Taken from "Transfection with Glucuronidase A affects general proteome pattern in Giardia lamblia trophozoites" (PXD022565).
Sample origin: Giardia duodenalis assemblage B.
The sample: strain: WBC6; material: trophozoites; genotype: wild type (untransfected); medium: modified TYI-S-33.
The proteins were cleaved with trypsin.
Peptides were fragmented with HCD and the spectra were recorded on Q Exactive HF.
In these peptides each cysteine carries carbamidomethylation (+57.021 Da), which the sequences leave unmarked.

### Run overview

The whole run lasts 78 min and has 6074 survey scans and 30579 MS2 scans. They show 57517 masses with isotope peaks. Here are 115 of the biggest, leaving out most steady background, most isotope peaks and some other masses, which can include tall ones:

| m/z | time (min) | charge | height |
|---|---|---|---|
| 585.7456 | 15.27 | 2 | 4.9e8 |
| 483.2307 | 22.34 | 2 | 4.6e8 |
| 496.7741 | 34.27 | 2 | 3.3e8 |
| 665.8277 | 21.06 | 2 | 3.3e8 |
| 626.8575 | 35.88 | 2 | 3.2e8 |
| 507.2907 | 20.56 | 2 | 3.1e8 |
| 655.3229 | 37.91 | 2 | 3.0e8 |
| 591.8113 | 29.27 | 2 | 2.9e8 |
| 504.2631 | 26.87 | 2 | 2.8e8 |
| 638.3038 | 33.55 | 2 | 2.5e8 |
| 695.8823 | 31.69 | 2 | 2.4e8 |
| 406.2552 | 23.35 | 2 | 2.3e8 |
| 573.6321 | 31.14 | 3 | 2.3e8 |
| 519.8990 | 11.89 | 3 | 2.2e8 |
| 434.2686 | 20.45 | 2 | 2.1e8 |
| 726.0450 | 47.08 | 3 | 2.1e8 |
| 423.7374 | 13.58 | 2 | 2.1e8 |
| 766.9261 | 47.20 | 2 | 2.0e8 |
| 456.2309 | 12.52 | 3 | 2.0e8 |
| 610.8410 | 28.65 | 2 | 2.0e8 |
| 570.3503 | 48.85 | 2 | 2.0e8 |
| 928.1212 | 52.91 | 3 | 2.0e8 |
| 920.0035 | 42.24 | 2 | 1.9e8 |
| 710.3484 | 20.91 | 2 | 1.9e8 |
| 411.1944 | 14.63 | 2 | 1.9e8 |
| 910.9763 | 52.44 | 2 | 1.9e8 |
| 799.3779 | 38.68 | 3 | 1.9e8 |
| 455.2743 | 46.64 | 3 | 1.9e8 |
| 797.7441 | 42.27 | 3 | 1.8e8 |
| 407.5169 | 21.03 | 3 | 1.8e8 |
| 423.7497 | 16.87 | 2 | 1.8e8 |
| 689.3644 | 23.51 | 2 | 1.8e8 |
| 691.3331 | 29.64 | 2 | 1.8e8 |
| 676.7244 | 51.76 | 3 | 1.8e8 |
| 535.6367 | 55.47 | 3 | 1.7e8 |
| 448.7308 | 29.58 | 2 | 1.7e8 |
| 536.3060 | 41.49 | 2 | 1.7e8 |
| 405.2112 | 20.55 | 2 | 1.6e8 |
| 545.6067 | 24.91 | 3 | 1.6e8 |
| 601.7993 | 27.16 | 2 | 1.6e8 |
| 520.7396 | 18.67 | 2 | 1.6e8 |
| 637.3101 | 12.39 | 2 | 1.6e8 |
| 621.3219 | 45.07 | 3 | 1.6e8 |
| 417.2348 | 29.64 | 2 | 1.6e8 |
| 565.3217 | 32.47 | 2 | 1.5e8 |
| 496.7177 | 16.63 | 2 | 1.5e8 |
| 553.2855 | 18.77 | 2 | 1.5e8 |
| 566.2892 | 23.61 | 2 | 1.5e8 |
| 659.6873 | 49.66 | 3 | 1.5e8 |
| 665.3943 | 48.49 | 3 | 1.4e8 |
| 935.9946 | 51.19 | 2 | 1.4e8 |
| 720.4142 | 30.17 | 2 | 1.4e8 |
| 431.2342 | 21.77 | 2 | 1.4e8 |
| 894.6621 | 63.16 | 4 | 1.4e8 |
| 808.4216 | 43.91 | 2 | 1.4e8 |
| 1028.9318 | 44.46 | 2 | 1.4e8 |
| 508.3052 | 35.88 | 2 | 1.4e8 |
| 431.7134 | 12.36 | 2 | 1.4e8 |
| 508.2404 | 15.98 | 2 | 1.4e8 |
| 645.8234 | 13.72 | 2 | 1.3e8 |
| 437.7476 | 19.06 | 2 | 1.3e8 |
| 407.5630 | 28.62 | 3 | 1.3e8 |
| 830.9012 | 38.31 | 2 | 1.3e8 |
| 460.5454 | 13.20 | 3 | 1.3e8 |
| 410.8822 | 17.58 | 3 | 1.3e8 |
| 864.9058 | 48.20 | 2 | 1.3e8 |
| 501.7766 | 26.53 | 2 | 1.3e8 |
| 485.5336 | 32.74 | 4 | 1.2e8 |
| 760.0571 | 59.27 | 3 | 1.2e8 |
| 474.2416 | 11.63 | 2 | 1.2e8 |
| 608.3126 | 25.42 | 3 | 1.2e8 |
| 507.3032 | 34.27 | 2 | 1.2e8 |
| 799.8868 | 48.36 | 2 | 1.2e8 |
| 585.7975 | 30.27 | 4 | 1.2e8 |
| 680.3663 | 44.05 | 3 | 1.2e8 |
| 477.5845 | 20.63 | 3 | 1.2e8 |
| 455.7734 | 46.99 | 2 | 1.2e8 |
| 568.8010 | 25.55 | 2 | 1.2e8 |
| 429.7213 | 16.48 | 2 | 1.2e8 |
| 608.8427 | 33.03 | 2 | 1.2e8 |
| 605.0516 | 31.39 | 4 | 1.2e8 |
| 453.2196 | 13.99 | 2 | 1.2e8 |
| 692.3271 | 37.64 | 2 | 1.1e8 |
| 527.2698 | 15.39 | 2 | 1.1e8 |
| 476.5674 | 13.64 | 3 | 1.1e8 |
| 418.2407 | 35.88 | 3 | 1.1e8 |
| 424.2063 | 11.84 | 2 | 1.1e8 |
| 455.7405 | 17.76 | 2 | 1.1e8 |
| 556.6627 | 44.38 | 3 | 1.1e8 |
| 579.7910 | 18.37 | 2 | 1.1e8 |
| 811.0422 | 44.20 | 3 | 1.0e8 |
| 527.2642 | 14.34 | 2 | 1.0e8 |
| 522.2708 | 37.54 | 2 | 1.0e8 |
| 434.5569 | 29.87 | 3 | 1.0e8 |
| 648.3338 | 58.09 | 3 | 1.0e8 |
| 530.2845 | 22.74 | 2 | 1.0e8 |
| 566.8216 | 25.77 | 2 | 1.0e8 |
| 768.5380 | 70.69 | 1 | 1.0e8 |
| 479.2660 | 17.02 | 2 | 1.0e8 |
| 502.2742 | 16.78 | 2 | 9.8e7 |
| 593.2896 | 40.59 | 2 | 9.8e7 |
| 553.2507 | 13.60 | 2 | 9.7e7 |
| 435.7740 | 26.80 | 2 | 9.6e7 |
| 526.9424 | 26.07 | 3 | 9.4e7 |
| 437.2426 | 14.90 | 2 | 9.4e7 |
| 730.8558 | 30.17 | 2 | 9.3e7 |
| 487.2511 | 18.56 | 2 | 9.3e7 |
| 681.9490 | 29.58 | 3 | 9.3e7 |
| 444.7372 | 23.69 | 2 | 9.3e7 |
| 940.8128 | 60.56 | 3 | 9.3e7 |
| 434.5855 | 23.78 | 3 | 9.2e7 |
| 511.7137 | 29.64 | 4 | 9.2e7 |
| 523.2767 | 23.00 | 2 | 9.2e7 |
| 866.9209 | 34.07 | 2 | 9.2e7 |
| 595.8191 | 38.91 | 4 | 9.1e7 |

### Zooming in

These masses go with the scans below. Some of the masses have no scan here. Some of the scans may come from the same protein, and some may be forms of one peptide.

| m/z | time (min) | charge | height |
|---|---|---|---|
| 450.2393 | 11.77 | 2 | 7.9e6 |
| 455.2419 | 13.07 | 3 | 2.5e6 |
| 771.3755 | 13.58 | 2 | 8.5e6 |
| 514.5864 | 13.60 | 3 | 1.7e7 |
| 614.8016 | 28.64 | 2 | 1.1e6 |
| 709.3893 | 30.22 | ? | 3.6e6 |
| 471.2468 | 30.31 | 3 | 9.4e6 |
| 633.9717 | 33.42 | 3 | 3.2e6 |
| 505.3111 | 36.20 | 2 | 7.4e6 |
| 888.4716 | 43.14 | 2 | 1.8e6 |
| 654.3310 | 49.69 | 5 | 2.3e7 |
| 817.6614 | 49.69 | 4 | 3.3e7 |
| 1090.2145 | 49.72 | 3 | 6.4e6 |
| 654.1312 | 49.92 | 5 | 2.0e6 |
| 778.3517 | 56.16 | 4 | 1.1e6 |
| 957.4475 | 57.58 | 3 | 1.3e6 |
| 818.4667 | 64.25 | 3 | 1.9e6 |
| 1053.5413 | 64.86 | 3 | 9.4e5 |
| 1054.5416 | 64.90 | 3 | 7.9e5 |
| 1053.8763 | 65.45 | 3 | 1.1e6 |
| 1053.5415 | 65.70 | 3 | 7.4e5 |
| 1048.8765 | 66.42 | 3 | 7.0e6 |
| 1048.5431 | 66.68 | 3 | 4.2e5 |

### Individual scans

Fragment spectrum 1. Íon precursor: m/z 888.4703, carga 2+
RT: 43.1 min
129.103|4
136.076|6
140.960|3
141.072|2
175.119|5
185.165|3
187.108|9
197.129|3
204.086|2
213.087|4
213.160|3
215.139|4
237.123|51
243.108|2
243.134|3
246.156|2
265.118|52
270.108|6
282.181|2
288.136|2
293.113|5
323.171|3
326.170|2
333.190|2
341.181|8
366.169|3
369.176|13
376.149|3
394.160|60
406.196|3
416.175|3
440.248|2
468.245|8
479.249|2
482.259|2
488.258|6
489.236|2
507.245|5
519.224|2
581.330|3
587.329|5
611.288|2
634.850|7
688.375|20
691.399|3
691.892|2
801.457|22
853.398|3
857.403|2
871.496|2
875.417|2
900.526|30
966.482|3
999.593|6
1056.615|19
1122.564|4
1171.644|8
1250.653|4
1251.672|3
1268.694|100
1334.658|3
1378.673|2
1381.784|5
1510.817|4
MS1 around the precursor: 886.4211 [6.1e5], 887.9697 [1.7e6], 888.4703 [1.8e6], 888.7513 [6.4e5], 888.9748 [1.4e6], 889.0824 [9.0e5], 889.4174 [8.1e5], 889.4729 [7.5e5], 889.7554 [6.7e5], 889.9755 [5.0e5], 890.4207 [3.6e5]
Labelled peaks: imm Y at 136.08, y(1) at 175.12, VI-CO internal at 185.17, IT-H2O internal at 197.13, PD internal at 213.09, VI internal at 213.16, IT internal at 215.14, a(2) at 237.12, NQ internal at 243.11, EL internal at 243.13, y(2) at 246.16, b(2) at 265.12, PDG internal at 270.11, YE internal at 293.11, LPD internal at 326.17, a(3) at 366.17, PDGV internal at 369.18, b(3)-H2O at 376.15, b(3) at 394.16, YEL internal at 406.20, PDGVV internal at 468.25, a(4) at 479.25, y(4) at 488.26, b(4)-H2O at 489.24, b(4) at 507.25, PDGVVI internal at 581.33, y(5) at 587.33, y(12)++ at 634.85, y(6) at 688.38, y(13)++ at 691.40, y(7) at 801.46, b(8)-H2O at 857.40, b(8) at 875.42, y(8) at 900.53, y(9) at 999.59, y(10) at 1056.62, y(11) at 1171.64, y(12)-NH3 at 1251.67, y(12) at 1268.69, y(13) at 1381.78, y(14) at 1510.82
What it could be:
1. TYELPDGVVITVNQAR as its M+1 isotope - 90%

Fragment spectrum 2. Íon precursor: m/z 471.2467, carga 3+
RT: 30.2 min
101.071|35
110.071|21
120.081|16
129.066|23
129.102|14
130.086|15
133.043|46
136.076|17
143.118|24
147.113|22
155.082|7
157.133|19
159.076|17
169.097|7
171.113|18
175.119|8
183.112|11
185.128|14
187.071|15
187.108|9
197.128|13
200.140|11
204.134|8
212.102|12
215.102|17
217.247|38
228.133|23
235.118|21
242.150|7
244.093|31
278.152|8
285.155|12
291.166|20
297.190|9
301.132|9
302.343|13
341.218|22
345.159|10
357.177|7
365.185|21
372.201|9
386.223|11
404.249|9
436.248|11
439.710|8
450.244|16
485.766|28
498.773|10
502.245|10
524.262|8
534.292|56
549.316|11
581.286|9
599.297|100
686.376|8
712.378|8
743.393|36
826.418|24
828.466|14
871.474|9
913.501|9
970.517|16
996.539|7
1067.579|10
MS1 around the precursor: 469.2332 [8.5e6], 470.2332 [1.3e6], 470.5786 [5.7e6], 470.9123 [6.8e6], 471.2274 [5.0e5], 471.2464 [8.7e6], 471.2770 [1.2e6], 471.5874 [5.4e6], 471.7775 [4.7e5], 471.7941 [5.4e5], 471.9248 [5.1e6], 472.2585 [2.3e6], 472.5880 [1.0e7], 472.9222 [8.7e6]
Labelled peaks: imm Q at 101.07, imm H at 110.07, imm F at 120.08, imm C(cam) at 133.04, a(2) at 157.13, y(1) at 175.12, b(2) at 185.13, PGG internal at 212.10, GGIG internal at 285.16, b(3) at 345.16, y(6)++ at 372.20, y(3) at 450.24, y(9)++ at 485.77, y(10)++ at 534.29, y(4) at 549.32, y(5) at 686.38, y(6) at 743.39, y(8) at 913.50, y(9) at 970.52, y(10) at 1067.58
What it could be:
1. LACPGGIGHVQFR - 99%
Likely also present: GAVDAGLNIPHSMK, charge 3, m/z 470.58; its peaks: b(2) at 129.07, y(1) at 147.11, b(3) at 228.13, y(2) at 278.15, y(3) at 365.19, y(4) at 502.25, y(5) at 599.30, y(6) at 712.38

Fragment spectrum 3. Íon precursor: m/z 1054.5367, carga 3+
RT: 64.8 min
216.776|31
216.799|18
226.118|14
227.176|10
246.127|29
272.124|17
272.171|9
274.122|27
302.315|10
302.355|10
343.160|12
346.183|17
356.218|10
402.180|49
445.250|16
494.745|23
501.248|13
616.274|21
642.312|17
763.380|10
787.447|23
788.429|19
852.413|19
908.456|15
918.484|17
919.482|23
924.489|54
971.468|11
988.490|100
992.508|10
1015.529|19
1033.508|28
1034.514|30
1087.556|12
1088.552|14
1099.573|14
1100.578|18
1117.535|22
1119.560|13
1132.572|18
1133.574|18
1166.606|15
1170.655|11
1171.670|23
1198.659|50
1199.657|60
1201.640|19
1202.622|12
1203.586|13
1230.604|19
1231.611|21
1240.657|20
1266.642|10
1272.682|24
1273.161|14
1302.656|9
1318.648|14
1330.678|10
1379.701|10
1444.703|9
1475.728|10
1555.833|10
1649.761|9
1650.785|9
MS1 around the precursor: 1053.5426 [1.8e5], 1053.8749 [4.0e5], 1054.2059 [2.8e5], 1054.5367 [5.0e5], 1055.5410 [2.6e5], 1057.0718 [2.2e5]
Labelled peaks: a(2) at 246.13, b(2) at 274.12, QVD internal at 343.16, ILE internal at 356.22, b(3) at 402.18, y(8)++ at 494.75, b(4) at 501.25, b(5) at 616.27, y(6) at 763.38, b(15)++ at 908.46, y(8)-CH4SO at 924.49, y(8)-NH3 at 971.47, y(8) at 988.49, y(9) at 1117.54, y(10) at 1230.60, y(10) iso1 at 1231.61
What it could be:
1. CLQVDPMYRPSILELLLEPQINDVM[+15.9949]R as its M+3 isotope - 90%

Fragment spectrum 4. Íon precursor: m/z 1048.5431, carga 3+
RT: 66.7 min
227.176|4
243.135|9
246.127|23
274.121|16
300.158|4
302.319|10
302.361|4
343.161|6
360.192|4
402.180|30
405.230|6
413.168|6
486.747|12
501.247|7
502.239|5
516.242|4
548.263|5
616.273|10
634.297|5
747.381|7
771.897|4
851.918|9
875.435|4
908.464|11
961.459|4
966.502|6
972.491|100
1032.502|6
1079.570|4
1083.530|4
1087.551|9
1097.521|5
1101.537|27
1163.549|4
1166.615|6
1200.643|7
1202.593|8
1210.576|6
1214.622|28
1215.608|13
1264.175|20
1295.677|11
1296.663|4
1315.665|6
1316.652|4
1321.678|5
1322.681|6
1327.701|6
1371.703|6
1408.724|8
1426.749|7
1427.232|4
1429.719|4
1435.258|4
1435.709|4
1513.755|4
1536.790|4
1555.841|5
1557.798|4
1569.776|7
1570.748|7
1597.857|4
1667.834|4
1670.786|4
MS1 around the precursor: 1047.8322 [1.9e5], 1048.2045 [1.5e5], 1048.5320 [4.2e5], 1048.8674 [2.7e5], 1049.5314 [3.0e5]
Labelled peaks: IL internal at 227.18, LE internal at 243.14, a(2) at 246.13, b(2) at 274.12, QVD internal at 343.16, b(3) at 402.18, y(3) at 405.23, y(8)++ at 486.75, b(4) at 501.25, y(4)-H2O at 502.24, PMYR internal at 548.26, b(5) at 616.27, y(5) at 634.30, y(6) at 747.38, b(14)++ at 851.92, y(7) at 875.44, b(15)++ at 908.46, y(8) at 972.49, y(9)-H2O at 1083.53, y(9) at 1101.54, b(9) at 1163.55, y(10) at 1214.62, y(21)++ at 1264.18, y(22)++ at 1321.68, y(11) at 1327.70, y(24)-NH3++ at 1426.75, y(24)++ at 1435.26
What it could be:
1. CLQVDPMYRPSILELLLEPQINDVMR as its M+1 isotope - 99%

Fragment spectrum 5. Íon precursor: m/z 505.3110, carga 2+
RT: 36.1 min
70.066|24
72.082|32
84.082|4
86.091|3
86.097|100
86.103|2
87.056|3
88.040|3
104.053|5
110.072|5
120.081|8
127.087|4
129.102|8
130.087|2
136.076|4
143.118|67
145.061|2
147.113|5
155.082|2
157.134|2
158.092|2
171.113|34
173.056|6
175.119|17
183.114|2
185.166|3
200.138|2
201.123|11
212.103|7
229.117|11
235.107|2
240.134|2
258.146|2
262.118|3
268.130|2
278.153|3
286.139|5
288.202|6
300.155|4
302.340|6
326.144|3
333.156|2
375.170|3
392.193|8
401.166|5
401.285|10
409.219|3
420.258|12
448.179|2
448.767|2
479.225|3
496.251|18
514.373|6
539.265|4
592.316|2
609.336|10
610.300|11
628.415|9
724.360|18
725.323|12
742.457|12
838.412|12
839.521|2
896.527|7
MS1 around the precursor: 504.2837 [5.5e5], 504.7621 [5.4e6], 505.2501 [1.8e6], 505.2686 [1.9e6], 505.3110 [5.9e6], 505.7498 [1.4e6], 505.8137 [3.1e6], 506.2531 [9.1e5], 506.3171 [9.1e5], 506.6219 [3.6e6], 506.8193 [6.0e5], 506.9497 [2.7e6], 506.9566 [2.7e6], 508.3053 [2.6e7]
Labelled peaks: imm P at 70.07, imm L/I at 86.10, imm N at 87.06, GP-CO internal at 127.09, a(2) at 143.12, GP internal at 155.08, y(1)-NH3 at 158.09, b(2) at 171.11, y(1) at 175.12, PN internal at 212.10, y(2) at 288.20, PNN internal at 326.14, y(3) at 401.29, y(7)++ at 420.26, y(8)++ at 448.77, b(5)-NH3 at 479.23, b(5) at 496.25, y(4) at 514.37, b(6)-NH3 at 592.32, b(6) at 609.34, y(5) at 628.42, y(6) at 742.46, y(7) at 839.52, y(8) at 896.53
What it could be:
1. LGPNNLLIR - 99%
Likely also present: AVLDAFNMK, charge 2, m/z 504.76; its peaks: y(1) at 147.11, y(2) at 278.15, y(3) at 392.19, y(4) at 539.27, y(5) at 610.30, y(6) at 725.32, y(7) at 838.41

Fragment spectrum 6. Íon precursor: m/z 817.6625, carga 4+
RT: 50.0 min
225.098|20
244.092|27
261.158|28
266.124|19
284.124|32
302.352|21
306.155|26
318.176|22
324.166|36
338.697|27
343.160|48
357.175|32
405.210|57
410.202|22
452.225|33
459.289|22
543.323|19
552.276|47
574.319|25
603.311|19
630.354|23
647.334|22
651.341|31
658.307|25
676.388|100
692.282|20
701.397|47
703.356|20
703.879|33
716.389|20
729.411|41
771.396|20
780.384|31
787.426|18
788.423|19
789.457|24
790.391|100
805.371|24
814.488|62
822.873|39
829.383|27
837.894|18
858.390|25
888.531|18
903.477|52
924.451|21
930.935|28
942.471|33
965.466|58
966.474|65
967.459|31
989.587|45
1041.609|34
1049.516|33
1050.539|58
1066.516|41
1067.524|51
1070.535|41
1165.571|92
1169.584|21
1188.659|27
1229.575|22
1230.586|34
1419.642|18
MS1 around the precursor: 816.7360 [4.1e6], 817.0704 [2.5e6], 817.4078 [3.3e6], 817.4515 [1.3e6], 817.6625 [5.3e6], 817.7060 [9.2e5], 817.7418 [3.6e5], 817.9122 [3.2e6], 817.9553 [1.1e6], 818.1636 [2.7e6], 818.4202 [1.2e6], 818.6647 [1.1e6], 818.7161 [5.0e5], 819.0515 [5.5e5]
Labelled peaks: b(3)-H2O at 306.16, b(3) at 324.17, DQL internal at 357.18, b(4) at 452.23, y(4) at 459.29, y(5) at 574.32, y(11)++ at 647.33, y(6) at 703.36, y(12)++ at 703.88, b(13)-H2O++ at 771.40, b(13)++ at 780.38, y(7) at 790.39, b(7) at 829.38, b(14)++ at 837.89, y(8) at 903.48, b(8)-H2O at 924.45, b(16)++ at 930.94, b(8) at 942.47, y(17)-NH3++ at 967.46, y(18)++ at 1049.52, y(9) at 1050.54, b(9) at 1070.54, y(10) at 1165.57, b(10) at 1169.58, b(21)-NH3++ at 1230.59
What it could be:
1. VSHQFETIQVFKDDADIKDFLSEDQLAK as its M+1 isotope - 99%

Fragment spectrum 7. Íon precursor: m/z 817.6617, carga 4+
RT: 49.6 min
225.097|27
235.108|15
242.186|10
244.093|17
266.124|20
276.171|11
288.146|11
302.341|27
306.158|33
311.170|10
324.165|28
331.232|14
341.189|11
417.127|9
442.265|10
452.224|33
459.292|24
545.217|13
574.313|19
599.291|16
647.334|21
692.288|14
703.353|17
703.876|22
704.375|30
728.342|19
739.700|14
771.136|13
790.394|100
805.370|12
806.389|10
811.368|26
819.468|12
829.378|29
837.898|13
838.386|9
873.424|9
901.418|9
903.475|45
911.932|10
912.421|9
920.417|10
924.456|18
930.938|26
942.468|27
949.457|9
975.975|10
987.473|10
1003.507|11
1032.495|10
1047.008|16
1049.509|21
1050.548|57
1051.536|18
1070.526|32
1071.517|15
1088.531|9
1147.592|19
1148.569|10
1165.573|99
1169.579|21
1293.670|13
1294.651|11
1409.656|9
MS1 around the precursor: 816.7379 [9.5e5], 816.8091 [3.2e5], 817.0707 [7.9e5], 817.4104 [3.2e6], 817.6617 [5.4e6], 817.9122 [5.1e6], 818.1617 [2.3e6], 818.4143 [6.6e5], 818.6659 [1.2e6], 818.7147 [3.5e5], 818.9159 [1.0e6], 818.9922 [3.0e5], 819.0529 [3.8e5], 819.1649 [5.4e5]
Labelled peaks: SH internal at 225.10, IK internal at 242.19, DQ internal at 244.09, HQ internal at 266.12, FK internal at 276.17, b(3)-H2O at 306.16, b(3) at 324.17, y(3) at 331.23, DDAD internal at 417.13, y(4)-NH3 at 442.27, b(4) at 452.22, y(4) at 459.29, y(5) at 574.31, b(5) at 599.29, y(11)++ at 647.33, y(6) at 703.35, y(12)++ at 703.88, y(12)++ iso1 at 704.38, b(6) at 728.34, b(19)+++ at 739.70, y(7) at 790.39, b(7)-H2O at 811.37, b(7) at 829.38, b(14)++ at 837.90, b(15)++ at 873.42, y(8) at 903.48, y(16)++ at 911.93, b(8)-H2O at 924.46, b(16)++ at 930.94, b(8) at 942.47, y(17)++ at 975.98, b(17)++ at 987.47, y(18)++ at 1049.51, y(9) at 1050.55, b(18)++ at 1051.54, b(9) at 1070.53, y(10)-NH3 at 1148.57, y(10) at 1165.57, b(10) at 1169.58, y(11) at 1293.67
What it could be:
1. VSHQFETIQVFKDDADIKDFLSEDQLAK as its M+1 isotope - 99%

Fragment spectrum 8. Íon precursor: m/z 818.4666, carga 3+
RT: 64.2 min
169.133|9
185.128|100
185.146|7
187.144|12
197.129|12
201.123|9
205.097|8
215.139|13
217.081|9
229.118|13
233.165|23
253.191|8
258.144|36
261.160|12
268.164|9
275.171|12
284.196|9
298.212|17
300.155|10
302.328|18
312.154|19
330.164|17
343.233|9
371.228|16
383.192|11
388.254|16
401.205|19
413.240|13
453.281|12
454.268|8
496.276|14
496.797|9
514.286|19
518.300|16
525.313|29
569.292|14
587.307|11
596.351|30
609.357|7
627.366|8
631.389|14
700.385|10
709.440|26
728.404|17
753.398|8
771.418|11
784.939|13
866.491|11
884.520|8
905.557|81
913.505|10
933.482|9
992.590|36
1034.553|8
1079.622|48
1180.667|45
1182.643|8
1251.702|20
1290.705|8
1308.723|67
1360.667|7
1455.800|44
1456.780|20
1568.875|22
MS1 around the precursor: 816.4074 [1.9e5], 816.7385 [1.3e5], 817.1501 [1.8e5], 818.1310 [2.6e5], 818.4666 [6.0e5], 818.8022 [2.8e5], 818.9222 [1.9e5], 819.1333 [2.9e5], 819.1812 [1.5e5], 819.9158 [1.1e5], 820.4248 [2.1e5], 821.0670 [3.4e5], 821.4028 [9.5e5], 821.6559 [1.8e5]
Labelled peaks: PV-CO internal at 169.13, b(2) at 185.13, TL-CO internal at 187.14, PV internal at 197.13, LS internal at 201.12, FG internal at 205.10, TL internal at 215.14, DT internal at 217.08, LD internal at 229.12, LF-CO internal at 233.17, y(2)-NH3 at 258.14, LF internal at 261.16, y(2) at 275.17, GIL internal at 284.20, b(3) at 298.21, ALD internal at 300.16, LDT-H2O internal at 312.15, LDT internal at 330.16, y(3)-NH3 at 371.23, y(3) at 388.25, ALDT internal at 401.21, b(4) at 413.24, y(8)++ at 453.28, b(5)-H2O at 496.28, y(9)++ at 496.80, b(5) at 514.29, y(4) at 525.31, y(5) at 596.35, b(6)-H2O at 609.36, b(6) at 627.37, PVLAHL internal at 631.39, y(6) at 709.44, y(14)++ at 728.40, b(8) at 771.42, y(15)++ at 784.94, b(9)-H2O at 866.49, y(8) at 905.56, y(18)++ at 913.51, y(9) at 992.59, y(10) at 1079.62, y(11) at 1180.67, y(12) at 1251.70, y(13)-H2O at 1290.71, y(13) at 1308.72, y(14) at 1455.80, y(15) at 1568.88
What it could be:
1. LALDTLSGILFGATSSPVLAHLQK as its M+1 isotope - 99%

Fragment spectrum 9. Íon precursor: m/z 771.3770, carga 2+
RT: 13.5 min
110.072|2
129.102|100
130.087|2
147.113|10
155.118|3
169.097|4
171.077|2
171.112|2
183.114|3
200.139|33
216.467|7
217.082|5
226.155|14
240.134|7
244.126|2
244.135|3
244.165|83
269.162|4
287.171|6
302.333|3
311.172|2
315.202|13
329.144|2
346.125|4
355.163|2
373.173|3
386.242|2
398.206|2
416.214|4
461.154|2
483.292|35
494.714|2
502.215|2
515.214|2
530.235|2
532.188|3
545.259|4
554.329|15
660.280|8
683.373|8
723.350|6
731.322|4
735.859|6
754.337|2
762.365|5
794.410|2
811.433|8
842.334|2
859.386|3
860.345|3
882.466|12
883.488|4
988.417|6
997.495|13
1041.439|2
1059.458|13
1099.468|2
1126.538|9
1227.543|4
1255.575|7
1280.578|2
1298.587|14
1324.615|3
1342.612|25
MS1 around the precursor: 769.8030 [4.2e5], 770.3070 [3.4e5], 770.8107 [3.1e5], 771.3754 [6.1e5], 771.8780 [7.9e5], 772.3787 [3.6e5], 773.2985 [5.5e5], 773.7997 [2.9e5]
Labelled peaks: y(1)-H2O at 129.10, y(1)-NH3 at 130.09, y(1) at 147.11, AP internal at 169.10, b(2)-NH3 at 183.11, b(2) at 200.14, SE internal at 217.08, y(2)-H2O at 226.16, APA internal at 240.13, y(2) at 244.17, b(3)-H2O at 269.16, b(3) at 287.17, APAA internal at 311.17, y(3) at 315.20, AQE internal at 329.14, SEE internal at 346.13, y(4) at 386.24, b(4)-H2O at 398.21, b(4) at 416.21, SEED internal at 461.15, y(5) at 483.29, b(9)++ at 494.71, b(10)++ at 530.24, b(5) at 545.26, y(6) at 554.33, b(6) at 660.28, y(7) at 683.37, b(7) at 731.32, y(14)++ at 735.86, parent-H2O++ at 762.37, y(8)-NH3 at 794.41, y(8) at 811.43, b(8) at 859.39, y(9) at 882.47, b(9) at 988.42, y(10) at 997.50, b(10)-H2O at 1041.44, b(10) at 1059.46, y(11) at 1126.54, b(12) at 1227.54, y(12) at 1255.58, b(13)-H2O at 1280.58, b(13) at 1298.59, y(13) at 1342.61
What it could be:
1. AKSEEDAQEAPAAPK - 99%

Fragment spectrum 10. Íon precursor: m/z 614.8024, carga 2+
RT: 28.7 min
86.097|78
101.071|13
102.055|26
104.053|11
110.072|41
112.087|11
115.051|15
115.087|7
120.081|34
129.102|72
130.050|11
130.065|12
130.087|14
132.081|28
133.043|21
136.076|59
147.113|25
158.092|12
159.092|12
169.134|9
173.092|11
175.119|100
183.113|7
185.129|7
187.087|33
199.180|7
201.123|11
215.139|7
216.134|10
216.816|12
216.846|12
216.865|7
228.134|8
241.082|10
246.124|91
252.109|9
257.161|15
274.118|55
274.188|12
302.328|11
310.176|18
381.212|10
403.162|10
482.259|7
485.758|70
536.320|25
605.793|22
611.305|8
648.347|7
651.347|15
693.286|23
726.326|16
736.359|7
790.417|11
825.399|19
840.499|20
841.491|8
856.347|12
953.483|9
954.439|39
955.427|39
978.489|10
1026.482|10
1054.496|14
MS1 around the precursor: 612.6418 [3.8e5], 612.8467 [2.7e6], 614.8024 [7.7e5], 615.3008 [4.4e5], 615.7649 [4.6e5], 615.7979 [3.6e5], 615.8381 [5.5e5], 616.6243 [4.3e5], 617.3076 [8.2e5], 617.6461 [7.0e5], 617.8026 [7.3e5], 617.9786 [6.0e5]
Labelled peaks: a(1) at 102.06, imm R-NH3 at 112.09, b(1) at 130.05, imm Y at 136.08, y(1)-NH3 at 158.09, y(1) at 175.12, b(2)-H2O at 241.08, y(2)-NH3 at 257.16, y(2) at 274.19, y(7)++ at 485.76, y(4) at 536.32, parent-H2O++ at 605.79, y(5) at 651.35, b(5) at 693.29, y(6)-NH3 at 790.42, b(6) at 856.35, y(7)-NH3 at 953.48
What it could be:
1. [+42.0106]-SEYRDYVVR - 99%

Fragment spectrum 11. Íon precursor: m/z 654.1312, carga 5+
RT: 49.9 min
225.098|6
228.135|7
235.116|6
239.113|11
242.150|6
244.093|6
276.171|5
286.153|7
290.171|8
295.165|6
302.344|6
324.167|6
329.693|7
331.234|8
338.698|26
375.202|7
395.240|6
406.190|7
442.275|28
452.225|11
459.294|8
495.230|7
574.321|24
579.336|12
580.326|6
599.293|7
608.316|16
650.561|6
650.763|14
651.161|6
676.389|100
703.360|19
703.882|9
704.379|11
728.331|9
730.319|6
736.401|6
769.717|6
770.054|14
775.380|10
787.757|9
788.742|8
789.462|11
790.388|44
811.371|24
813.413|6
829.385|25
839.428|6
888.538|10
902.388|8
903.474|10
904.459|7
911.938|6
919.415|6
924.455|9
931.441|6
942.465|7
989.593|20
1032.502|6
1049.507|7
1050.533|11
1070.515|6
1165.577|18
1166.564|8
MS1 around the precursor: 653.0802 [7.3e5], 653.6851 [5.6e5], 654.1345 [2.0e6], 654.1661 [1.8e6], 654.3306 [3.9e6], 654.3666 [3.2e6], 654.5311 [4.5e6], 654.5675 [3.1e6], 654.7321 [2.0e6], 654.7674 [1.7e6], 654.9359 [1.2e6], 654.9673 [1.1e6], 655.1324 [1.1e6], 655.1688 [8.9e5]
Labelled peaks: SH internal at 225.10, QV internal at 228.14, IQ internal at 242.15, DQ internal at 244.09, FK internal at 276.17, b(3) at 324.17, y(3) at 331.23, QVF internal at 375.20, b(7)-H2O++ at 406.19, y(4)-NH3 at 442.28, b(4) at 452.23, y(4) at 459.29, y(5) at 574.32, b(5) at 599.29, y(6) at 703.36, y(12)++ at 703.88, y(12)++ iso1 at 704.38, b(6) at 728.33, y(7) at 790.39, b(7)-H2O at 811.37, y(21)+++ at 813.41, b(7) at 829.39, y(8) at 903.47, y(16)++ at 911.94, b(8)-H2O at 924.46, b(8) at 942.47, y(18)++ at 1049.51, y(9) at 1050.53, b(9) at 1070.52, y(10) at 1165.58
What it could be:
1. VSHQFETIQVFKDDADIKDFLSEDQLAK - 99%
Likely also present: HTQQIKPLSQADSDKILNFITVIPHGPIR, charge 5, m/z 654.17; its peaks: b(2) at 239.11, b(4) at 495.23, y(5) at 579.34, b(5) at 608.32, y(6) at 676.39, y(8) at 888.54, y(9) at 989.59

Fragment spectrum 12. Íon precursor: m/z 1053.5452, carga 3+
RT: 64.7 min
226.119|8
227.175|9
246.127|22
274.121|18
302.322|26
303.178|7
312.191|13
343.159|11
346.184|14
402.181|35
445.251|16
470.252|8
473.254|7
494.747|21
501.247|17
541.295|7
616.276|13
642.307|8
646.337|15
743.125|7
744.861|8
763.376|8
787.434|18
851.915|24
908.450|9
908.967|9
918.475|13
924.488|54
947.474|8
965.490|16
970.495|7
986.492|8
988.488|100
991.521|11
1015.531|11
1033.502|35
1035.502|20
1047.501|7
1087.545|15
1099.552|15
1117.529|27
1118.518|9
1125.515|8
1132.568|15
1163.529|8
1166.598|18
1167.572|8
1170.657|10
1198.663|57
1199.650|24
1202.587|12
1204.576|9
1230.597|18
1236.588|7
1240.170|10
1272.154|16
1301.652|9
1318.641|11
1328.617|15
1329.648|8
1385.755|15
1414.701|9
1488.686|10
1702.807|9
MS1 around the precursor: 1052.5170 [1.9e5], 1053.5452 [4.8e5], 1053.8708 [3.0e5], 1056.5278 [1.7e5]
Labelled peaks: a(2) at 246.13, b(2) at 274.12, QVD internal at 343.16, b(3) at 402.18, a(4) at 473.25, y(8)++ at 494.75, b(4) at 501.25, b(5) at 616.28, y(6) at 763.38, b(14)++ at 851.92, b(15)++ at 908.45, y(8)-CH4SO at 924.49, y(8) at 988.49, y(9) at 1117.53, b(9) at 1163.53, y(10) at 1230.60, y(21)-CH4SO++ at 1240.17, y(21)++ at 1272.15, b(14) at 1702.81
What it could be:
1. CLQVDPMYRPSILELLLEPQINDVM[+15.9949]R - 90%

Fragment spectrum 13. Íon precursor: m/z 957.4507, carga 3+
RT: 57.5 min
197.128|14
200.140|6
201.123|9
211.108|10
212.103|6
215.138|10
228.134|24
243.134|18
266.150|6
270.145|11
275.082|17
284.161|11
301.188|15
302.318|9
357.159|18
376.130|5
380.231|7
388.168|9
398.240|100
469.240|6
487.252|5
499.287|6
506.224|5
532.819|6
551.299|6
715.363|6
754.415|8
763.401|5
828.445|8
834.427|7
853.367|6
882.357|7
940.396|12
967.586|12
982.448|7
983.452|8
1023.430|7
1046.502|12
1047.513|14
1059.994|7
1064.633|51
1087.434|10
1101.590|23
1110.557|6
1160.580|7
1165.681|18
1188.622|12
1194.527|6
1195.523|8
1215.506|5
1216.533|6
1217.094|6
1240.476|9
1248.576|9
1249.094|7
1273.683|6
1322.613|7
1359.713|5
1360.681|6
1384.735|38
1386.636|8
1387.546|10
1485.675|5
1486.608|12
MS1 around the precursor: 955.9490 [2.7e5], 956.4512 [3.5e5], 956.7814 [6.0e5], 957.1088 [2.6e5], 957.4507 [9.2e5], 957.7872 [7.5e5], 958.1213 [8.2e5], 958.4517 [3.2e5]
Labelled peaks: a(2) at 200.14, b(2)-NH3 at 211.11, b(2) at 228.13, y(3)-NH3 at 284.16, y(3) at 301.19, CNT internal at 376.13, y(4)-H2O at 380.23, b(3) at 388.17, y(4) at 398.24, y(5) at 499.29, y(7) at 715.36, y(8) at 828.45, y(15)++ at 834.43
What it could be:
1. LNCNTFTFDSEHELLSMLESTPPGK as its M+3 isotope - 90%
Likely also present: EGGPHCMLEGGDFVPVSPGLAMMGVGLR, charge 3, m/z 957.45; its peaks: y(7) at 763.40, b(8) at 882.36, y(11) at 1101.59, y(12) at 1188.62, b(12) at 1240.48, b(13) at 1387.55, b(14) at 1486.61

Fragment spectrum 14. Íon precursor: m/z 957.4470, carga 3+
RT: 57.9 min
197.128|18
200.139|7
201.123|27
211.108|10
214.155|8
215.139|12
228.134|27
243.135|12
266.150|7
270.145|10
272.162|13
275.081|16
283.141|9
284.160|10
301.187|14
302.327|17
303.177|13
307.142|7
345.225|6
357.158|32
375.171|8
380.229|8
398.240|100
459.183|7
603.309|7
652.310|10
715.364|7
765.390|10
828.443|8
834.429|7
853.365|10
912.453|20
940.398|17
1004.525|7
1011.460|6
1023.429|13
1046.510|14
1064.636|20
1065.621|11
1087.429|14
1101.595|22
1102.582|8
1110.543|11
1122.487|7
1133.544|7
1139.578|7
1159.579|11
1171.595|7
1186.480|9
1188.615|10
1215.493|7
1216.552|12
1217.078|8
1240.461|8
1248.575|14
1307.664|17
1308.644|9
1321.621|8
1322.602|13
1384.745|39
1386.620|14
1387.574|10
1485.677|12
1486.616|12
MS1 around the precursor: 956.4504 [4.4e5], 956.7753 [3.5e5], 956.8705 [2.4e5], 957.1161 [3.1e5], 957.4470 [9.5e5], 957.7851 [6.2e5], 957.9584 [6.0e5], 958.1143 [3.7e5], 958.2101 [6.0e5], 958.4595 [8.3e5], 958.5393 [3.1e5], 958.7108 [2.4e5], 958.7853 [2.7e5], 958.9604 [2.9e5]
Labelled peaks: a(2) at 200.14, b(2)-NH3 at 211.11, b(2) at 228.13, y(3)-NH3 at 284.16, y(3) at 301.19, y(4)-H2O at 380.23, y(4) at 398.24, y(7) at 715.36, y(8) at 828.44, y(15)++ at 834.43, b(17)-H2O++ at 1011.46, y(10) at 1046.51
What it could be:
1. LNCNTFTFDSEHELLSMLESTPPGK as its M+3 isotope - 80%
2. LNCN[+0.9840]TFTFDSEHELLSMLESTPPGK as its M+2 isotope - 10%
Either deamidation, or the instrument picked a heavier isotope.
Likely also present: LTCPTYGDLNHLVSLVM[+15.9949]SGCTSCLR, charge 3, m/z 957.45; its peaks: b(2) at 215.14, b(3) at 375.17, y(7) at 853.37, y(8) at 940.40, y(9) at 1087.43, y(12) at 1386.62, y(13) at 1485.68

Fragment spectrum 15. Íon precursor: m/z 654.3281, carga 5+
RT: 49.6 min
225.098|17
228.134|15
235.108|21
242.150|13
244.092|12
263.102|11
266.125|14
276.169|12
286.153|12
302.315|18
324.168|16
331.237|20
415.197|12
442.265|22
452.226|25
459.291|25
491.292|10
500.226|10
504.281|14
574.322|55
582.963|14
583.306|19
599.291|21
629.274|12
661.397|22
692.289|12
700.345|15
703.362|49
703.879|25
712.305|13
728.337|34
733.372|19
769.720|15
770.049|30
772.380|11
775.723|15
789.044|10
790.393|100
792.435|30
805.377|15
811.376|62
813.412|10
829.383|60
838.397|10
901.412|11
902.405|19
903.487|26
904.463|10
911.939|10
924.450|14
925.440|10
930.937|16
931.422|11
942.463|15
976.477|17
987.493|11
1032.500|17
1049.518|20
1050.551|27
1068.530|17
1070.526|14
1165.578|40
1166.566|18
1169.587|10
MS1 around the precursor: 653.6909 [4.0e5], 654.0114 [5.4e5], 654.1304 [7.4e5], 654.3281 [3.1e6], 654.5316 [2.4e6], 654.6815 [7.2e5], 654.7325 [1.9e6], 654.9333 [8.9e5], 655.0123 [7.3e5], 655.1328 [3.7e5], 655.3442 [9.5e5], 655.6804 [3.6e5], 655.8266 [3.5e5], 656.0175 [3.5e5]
Labelled peaks: SH internal at 225.10, QV internal at 228.13, DF-CO internal at 235.11, IQ internal at 242.15, DQ internal at 244.09, DF internal at 263.10, HQ internal at 266.13, FK internal at 276.17, b(3) at 324.17, y(3) at 331.24, b(7)++ at 415.20, y(4)-NH3 at 442.27, b(4) at 452.23, y(4) at 459.29, SHQF internal at 500.23, IKDF internal at 504.28, y(5) at 574.32, b(5) at 599.29, a(6) at 700.35, y(6) at 703.36, y(12)++ at 703.88, b(6) at 728.34, y(7)-H2O at 772.38, y(20)+++ at 775.72, y(7) at 790.39, b(7)-H2O at 811.38, y(21)+++ at 813.41, b(7) at 829.38, y(8) at 903.49, y(16)++ at 911.94, b(8)-H2O at 924.45, b(8)-NH3 at 925.44, b(16)++ at 930.94, b(8) at 942.46, b(17)++ at 987.49, y(18)++ at 1049.52, y(9) at 1050.55, b(9) at 1070.53, y(10) at 1165.58, b(10) at 1169.59
What it could be:
1. VSHQFETIQVFKDDADIKDFLSEDQLAK as its M+1 isotope - 99%

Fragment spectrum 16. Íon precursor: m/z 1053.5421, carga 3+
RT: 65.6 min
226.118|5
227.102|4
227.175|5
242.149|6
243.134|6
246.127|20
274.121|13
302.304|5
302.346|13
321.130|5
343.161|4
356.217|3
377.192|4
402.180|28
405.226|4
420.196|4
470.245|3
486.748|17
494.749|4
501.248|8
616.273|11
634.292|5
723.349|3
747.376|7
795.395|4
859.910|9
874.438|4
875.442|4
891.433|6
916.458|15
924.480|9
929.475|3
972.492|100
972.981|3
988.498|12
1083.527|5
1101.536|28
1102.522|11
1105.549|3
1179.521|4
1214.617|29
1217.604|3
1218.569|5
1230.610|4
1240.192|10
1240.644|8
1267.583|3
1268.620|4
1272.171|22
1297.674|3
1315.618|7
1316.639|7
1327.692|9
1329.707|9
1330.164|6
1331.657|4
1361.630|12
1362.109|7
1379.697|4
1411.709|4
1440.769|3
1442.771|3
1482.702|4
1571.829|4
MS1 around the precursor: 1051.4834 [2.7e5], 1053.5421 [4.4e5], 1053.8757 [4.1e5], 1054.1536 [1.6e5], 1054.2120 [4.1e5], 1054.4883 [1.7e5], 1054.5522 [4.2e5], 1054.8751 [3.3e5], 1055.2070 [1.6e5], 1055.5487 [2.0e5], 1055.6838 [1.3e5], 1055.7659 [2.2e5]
Same precursor as scan 12. A modification may sit on another residue here, which would move the fragments between the two sites. Recurring here: that scan's b(2), b(3), b(4), b(5) and y(21)++.
Labelled peaks: PQ internal at 226.12, EP internal at 227.10, IL internal at 227.18, LQ internal at 242.15, LE internal at 243.13, a(2) at 246.13, b(2) at 274.12, QVD internal at 343.16, ILE internal at 356.22, b(3) at 402.18, y(3) at 405.23, y(8)++ at 486.75, b(4) at 501.25, b(5) at 616.27, y(5) at 634.29, y(6) at 747.38, b(13)++ at 795.40, b(14)++ at 859.91, y(7) at 875.44, b(15)++ at 916.46, y(8) at 972.49, b(16)++ at 972.98, y(9)-H2O at 1083.53, y(9) at 1101.54, b(9) at 1179.52, y(10) at 1214.62, y(21)++ at 1272.17, y(22)-CH4SO++ at 1297.67, y(11) at 1327.69, y(22)++ at 1329.71, y(12) at 1440.77
What it could be:
1. CLQVDPM[+15.9949]YRPSILELLLEPQINDVMR - 99%

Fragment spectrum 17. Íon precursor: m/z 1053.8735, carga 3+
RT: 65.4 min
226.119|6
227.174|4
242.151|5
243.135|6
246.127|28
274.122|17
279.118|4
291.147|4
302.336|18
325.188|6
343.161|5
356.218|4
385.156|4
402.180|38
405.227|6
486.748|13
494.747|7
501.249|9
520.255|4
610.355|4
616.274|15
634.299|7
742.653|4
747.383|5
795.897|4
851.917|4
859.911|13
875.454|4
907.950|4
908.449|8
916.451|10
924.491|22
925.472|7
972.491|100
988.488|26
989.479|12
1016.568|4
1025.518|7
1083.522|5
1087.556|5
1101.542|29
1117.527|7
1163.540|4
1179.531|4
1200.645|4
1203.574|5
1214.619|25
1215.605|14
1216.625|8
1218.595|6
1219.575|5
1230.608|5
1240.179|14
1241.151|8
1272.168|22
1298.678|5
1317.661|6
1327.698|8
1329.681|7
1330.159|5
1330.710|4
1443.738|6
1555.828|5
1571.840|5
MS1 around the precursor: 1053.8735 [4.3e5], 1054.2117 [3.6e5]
Labelled peaks: PQ internal at 226.12, IL internal at 227.17, LQ internal at 242.15, LE internal at 243.14, a(2) at 246.13, b(2) at 274.12, QVD internal at 343.16, ILE internal at 356.22, b(3)-NH3 at 385.16, b(3) at 402.18, y(3) at 405.23, y(8)++ at 486.75, b(4) at 501.25, y(4) at 520.26, b(5) at 616.27, y(5) at 634.30, y(6) at 747.38, b(14)++ at 859.91, b(15)-NH3++ at 907.95, b(15)-NH3++ iso1 at 908.45, b(15)++ at 916.45, y(8) at 972.49, y(9)-H2O at 1083.52, y(9) at 1101.54, b(9) at 1179.53, y(10) at 1214.62, y(21)-CH4SO++ at 1240.18, y(21)++ at 1272.17, y(11) at 1327.70, y(22)++ at 1329.68
What it could be:
1. CLQVDPM[+15.9949]YRPSILELLLEPQINDVMR as its M+1 isotope - 99%

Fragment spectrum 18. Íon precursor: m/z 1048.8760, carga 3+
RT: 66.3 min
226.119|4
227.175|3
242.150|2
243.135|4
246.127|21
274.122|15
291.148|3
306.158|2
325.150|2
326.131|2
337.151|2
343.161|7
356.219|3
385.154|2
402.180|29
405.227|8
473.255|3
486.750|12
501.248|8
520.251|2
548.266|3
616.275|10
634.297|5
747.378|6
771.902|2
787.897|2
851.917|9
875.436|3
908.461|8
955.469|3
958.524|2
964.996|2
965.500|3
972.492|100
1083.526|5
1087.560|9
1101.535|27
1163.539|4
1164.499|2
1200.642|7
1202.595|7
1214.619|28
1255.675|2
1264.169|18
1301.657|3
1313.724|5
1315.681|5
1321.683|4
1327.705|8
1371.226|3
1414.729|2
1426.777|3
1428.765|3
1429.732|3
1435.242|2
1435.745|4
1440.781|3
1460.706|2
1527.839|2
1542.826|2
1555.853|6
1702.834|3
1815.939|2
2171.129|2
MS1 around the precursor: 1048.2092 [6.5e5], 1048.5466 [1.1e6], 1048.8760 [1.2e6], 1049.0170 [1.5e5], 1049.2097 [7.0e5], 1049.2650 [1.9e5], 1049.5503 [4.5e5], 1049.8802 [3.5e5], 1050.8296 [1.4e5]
Labelled peaks: PQ internal at 226.12, IL internal at 227.18, LQ internal at 242.15, LE internal at 243.14, a(2) at 246.13, b(2) at 274.12, y(2) at 306.16, QVD internal at 343.16, ILE internal at 356.22, b(3)-NH3 at 385.15, b(3) at 402.18, y(3) at 405.23, a(4) at 473.26, y(8)++ at 486.75, b(4) at 501.25, y(4) at 520.25, PMYR internal at 548.27, b(5) at 616.28, y(5) at 634.30, y(6) at 747.38, b(14)++ at 851.92, y(7) at 875.44, b(15)++ at 908.46, y(8)-NH3 at 955.47, b(16)++ at 965.00, b(16)++ iso1 at 965.50, y(8) at 972.49, y(9)-H2O at 1083.53, y(9) at 1101.54, b(9) at 1163.54, y(10) at 1214.62, y(21)-NH3++ at 1255.68, y(21)++ at 1264.17, y(22)++ at 1321.68, y(11) at 1327.71, y(23)++ at 1371.23, y(24)++ at 1435.24, y(24)++ iso1 at 1435.75, y(12) at 1440.78, b(12) at 1460.71, b(14) at 1702.83, b(15) at 1815.94, b(18) at 2171.13
What it could be:
1. CLQVDPMYRPSILELLLEPQINDVMR as its M+2 isotope - 99%

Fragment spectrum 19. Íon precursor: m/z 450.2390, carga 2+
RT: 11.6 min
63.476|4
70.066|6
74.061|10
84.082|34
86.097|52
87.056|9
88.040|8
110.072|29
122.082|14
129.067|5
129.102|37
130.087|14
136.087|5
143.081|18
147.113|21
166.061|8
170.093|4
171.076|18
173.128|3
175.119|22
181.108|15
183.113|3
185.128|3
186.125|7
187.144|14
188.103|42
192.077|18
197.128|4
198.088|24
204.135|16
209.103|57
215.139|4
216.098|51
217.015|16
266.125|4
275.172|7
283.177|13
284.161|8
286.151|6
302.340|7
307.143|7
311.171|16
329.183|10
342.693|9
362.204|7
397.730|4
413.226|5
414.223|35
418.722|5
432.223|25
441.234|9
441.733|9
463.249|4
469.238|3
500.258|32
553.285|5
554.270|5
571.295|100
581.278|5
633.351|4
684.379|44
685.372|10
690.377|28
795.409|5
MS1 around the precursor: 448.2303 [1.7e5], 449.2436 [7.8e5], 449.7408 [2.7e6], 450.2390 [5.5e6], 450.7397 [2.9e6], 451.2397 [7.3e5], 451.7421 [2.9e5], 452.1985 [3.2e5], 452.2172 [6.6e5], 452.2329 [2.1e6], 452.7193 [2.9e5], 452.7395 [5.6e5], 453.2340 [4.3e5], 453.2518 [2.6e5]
Labelled peaks: imm T at 74.06, imm K-NH3 at 84.08, imm L/I at 86.10, imm H at 110.07, y(1)-H2O at 129.10, y(1)-NH3 at 130.09, y(1) at 147.11, a(2) at 181.11, y(2)-H2O at 186.13, SAG-H2O internal at 198.09, y(2) at 204.14, b(2) at 209.10, SAG internal at 216.10, b(3) at 266.13, y(3) at 275.17, GGLT internal at 329.18, y(4) at 362.20, y(9)++ at 414.22, y(5) at 463.25, y(7) at 633.35, y(8) at 690.38
What it could be:
1. AHGGLTSAGK as its M+1 isotope - 90%

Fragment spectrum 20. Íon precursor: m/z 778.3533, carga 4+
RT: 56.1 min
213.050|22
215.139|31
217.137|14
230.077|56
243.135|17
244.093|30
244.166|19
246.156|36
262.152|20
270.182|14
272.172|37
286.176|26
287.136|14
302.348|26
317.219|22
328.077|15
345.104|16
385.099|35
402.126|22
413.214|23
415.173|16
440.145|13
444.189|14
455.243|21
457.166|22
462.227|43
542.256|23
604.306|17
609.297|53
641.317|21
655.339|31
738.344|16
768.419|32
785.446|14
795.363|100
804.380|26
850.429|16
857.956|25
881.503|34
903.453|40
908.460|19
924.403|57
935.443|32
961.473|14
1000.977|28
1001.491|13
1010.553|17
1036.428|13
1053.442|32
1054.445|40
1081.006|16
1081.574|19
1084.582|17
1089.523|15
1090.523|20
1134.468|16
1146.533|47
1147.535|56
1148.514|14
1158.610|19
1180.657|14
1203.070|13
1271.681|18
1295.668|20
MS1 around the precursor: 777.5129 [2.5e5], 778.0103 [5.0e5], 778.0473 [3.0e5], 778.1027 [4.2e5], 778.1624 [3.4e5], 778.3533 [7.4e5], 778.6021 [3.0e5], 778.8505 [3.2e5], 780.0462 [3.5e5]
Labelled peaks: b(2)-NH3 at 213.05, b(2) at 230.08, TAL internal at 286.18, b(3)-NH3 at 328.08, b(3) at 345.10, b(4)-NH3 at 385.10, b(4) at 402.13, y(3) at 413.21, y(4) at 542.26, y(5) at 655.34, y(6) at 768.42, y(7) at 881.50, y(18)++ at 1000.98, y(8) at 1010.55, y(19)++ at 1081.01, y(9) at 1081.57, y(20)++ at 1146.53, y(10) at 1180.66, y(21)++ at 1203.07, y(11) at 1295.67
What it could be:
1. DNDGMTALMCAAMHGHTDVAELLLEHEK as its M+1 isotope - 99%

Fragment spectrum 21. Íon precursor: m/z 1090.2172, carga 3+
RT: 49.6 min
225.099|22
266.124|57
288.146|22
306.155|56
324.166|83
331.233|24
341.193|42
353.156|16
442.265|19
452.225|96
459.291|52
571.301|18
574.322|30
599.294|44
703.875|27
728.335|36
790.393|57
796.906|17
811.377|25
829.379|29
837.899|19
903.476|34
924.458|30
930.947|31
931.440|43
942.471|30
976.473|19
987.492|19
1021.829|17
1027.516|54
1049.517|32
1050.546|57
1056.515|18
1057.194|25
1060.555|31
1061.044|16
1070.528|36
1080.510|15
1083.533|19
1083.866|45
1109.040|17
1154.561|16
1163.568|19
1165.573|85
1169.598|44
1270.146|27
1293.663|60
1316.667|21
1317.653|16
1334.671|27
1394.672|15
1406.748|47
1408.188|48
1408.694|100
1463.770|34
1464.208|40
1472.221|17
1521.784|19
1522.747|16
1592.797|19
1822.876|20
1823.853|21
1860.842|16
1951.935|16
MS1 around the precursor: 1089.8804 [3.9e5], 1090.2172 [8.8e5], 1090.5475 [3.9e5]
Labelled peaks: SH internal at 225.10, HQ internal at 266.12, b(3)-H2O at 306.16, b(3) at 324.17, y(3) at 331.23, SHQ internal at 353.16, y(4)-NH3 at 442.27, b(4) at 452.23, y(4) at 459.29, a(5) at 571.30, y(5) at 574.32, b(5) at 599.29, y(12)++ at 703.88, b(6) at 728.34, y(7) at 790.39, y(14)++ at 796.91, b(7)-H2O at 811.38, b(7) at 829.38, b(14)++ at 837.90, y(8) at 903.48, b(8)-H2O at 924.46, b(16)++ at 930.95, b(8) at 942.47, b(17)++ at 987.49, y(26)+++ at 1027.52, y(18)++ at 1049.52, y(9) at 1050.55, y(27)+++ at 1056.52, b(9) at 1070.53, parent-H2O+++ at 1083.53, parent-NH3+++ at 1083.87, b(19)++ at 1109.04, y(20)-NH3++ at 1154.56, y(10) at 1165.57, b(10) at 1169.60, y(22)++ at 1270.15, y(11) at 1293.66, b(11) at 1316.67, y(23)++ at 1334.67, y(12) at 1406.75, y(24)++ at 1408.19, y(24)++ iso1 at 1408.69, y(25)++ at 1472.22, y(13) at 1521.78, y(14) at 1592.80, y(16) at 1822.88, b(16) at 1860.84
What it could be:
1. VSHQFETIQVFKDDADIKDFLSEDQLAK as its M+2 isotope - 99%

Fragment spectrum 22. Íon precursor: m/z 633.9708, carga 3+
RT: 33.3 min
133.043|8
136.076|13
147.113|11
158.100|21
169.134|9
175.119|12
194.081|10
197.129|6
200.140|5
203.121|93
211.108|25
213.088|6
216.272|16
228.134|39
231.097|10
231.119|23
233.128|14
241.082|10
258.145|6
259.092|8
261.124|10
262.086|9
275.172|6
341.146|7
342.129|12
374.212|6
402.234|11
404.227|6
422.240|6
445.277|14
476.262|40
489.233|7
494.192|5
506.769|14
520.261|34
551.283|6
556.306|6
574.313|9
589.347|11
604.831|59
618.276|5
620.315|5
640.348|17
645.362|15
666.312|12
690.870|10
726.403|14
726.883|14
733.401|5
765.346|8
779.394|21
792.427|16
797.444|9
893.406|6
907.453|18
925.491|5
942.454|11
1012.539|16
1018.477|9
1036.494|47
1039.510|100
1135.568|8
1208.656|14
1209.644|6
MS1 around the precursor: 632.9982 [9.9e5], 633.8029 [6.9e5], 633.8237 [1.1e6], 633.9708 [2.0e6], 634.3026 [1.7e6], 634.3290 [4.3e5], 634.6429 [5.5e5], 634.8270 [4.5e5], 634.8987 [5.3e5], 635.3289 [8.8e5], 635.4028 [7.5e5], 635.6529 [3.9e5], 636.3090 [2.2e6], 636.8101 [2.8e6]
Labelled peaks: imm C(cam) at 133.04, y(1) at 175.12, a(2) at 231.10, b(2)-H2O at 241.08, b(2) at 259.09, b(3)-H2O at 342.13, y(4) at 476.26, y(9)++ at 506.77, y(10)++ at 556.31, y(5) at 589.35, y(11)++ at 604.83, PVSQAH internal at 620.32, y(12)++ at 640.35, y(13)++ at 690.87, y(6) at 726.40, y(7) at 797.44, y(8) at 925.49, y(9) at 1012.54, y(11) at 1208.66
What it could be:
1. EETCTAPVSQAHLPGFR - 99%
Likely also present: MVEDFAEGLQK, charge 2, m/z 633.80; its peaks: y(1) at 147.11, y(2) at 275.17, y(4) at 445.28, y(7) at 792.43, y(8) at 907.45, y(9) at 1036.49, y(10) at 1135.57

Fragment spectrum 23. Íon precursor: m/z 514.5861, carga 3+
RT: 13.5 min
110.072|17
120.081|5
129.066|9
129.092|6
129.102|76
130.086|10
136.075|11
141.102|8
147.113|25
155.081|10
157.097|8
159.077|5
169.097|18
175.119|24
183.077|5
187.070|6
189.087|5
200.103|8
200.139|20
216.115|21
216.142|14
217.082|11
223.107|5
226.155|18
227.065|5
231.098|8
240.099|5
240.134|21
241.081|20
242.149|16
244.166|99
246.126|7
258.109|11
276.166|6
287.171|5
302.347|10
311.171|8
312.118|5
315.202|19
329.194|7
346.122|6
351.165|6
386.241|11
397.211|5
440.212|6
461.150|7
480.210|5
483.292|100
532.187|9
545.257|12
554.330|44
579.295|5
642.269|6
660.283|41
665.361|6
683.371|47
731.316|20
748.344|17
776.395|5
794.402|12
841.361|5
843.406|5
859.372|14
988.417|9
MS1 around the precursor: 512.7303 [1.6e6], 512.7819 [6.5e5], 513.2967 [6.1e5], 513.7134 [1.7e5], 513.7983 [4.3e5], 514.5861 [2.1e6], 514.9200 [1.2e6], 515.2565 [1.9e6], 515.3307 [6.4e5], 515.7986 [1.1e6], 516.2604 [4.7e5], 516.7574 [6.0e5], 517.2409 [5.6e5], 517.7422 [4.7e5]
The same neutral mass as scan 9, at another charge and at about the same time. Shared peaks include that scan's b(9), y(1), y(2), y(3), y(4), y(5), y(6) and y(7).
Labelled peaks: y(1)-H2O at 129.10, y(1)-NH3 at 130.09, AP-CO internal at 141.10, y(1) at 147.11, DA-CO internal at 159.08, AP internal at 169.10, DA internal at 187.07, SE-CO internal at 189.09, AQ internal at 200.10, b(2) at 200.14, SE internal at 217.08, y(2)-H2O at 226.16, QE-H2O internal at 240.10, APA internal at 240.13, y(5)++ at 242.15, y(2) at 244.17, QE internal at 258.11, b(3) at 287.17, APAA internal at 311.17, y(3) at 315.20, SEE internal at 346.12, y(4) at 386.24, y(8)-H2O++ at 397.21, SEED internal at 461.15, y(5) at 483.29, b(5) at 545.26, y(6) at 554.33, b(6)-H2O at 642.27, b(6) at 660.28, y(7)-H2O at 665.36, y(7) at 683.37, b(7) at 731.32, y(8)-NH3 at 794.40, b(8)-H2O at 841.36, b(8) at 859.37, b(9) at 988.42
What it could be:
1. AKSEEDAQEAPAAPK - 99%

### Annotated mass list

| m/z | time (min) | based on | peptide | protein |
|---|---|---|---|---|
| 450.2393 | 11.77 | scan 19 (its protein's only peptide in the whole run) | AHGGLTSAGK as its M+1 isotope | Major surface-labeled trophozoite antigen (A0A132NS41) (rests on one peptide) |
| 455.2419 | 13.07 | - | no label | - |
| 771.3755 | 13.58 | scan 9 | AKSEEDAQEAPAAPK | - |
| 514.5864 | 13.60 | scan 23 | AKSEEDAQEAPAAPK | - |
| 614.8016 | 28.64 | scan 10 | [+42.0106]-SEYRDYVVR | - |
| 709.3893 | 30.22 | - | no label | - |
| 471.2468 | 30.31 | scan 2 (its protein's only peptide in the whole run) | LACPGGIGHVQFR | Uncharacterized protein (A0A132NZI1) (rests on one peptide) |
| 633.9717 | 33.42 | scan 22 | EETCTAPVSQAHLPGFR | - |
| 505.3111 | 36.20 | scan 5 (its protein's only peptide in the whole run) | LGPNNLLIR | Major surface-labeled trophozoite antigen (A0A132NS41) (rests on one peptide) |
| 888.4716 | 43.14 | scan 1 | TYELPDGVVITVNQAR as its M+1 isotope | - |
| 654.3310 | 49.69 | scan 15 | VSHQFETIQVFKDDADIKDFLSEDQLAK as its M+1 isotope | - |
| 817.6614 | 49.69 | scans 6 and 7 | VSHQFETIQVFKDDADIKDFLSEDQLAK as its M+1 isotope | - |
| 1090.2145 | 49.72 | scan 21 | VSHQFETIQVFKDDADIKDFLSEDQLAK as its M+2 isotope | - |
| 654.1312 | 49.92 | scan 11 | VSHQFETIQVFKDDADIKDFLSEDQLAK | - |
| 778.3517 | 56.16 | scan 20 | DNDGMTALMCAAMHGHTDVAELLLEHEK as its M+1 isotope | - |
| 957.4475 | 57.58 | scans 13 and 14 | LNCNTFTFDSEHELLSMLESTPPGK as its M+3 isotope | - |
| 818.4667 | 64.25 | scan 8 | LALDTLSGILFGATSSPVLAHLQK as its M+1 isotope | - |
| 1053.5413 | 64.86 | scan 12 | CLQVDPMYRPSILELLLEPQINDVM[+15.9949]R | - |
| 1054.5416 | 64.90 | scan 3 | CLQVDPMYRPSILELLLEPQINDVM[+15.9949]R as its M+3 isotope | - |
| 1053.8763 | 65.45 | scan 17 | CLQVDPM[+15.9949]YRPSILELLLEPQINDVMR as its M+1 isotope | - |
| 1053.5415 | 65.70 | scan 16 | CLQVDPM[+15.9949]YRPSILELLLEPQINDVMR | - |
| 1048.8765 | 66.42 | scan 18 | CLQVDPMYRPSILELLLEPQINDVMR as its M+2 isotope | - |
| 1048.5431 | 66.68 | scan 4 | CLQVDPMYRPSILELLLEPQINDVMR as its M+1 isotope | - |

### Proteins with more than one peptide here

- Scans 5 and 19: 2 peptides of Major surface-labeled trophozoite antigen (QR46_3121, A0A132NS41). These scans cover residues 37-46 and 89-97 of its 102 residues.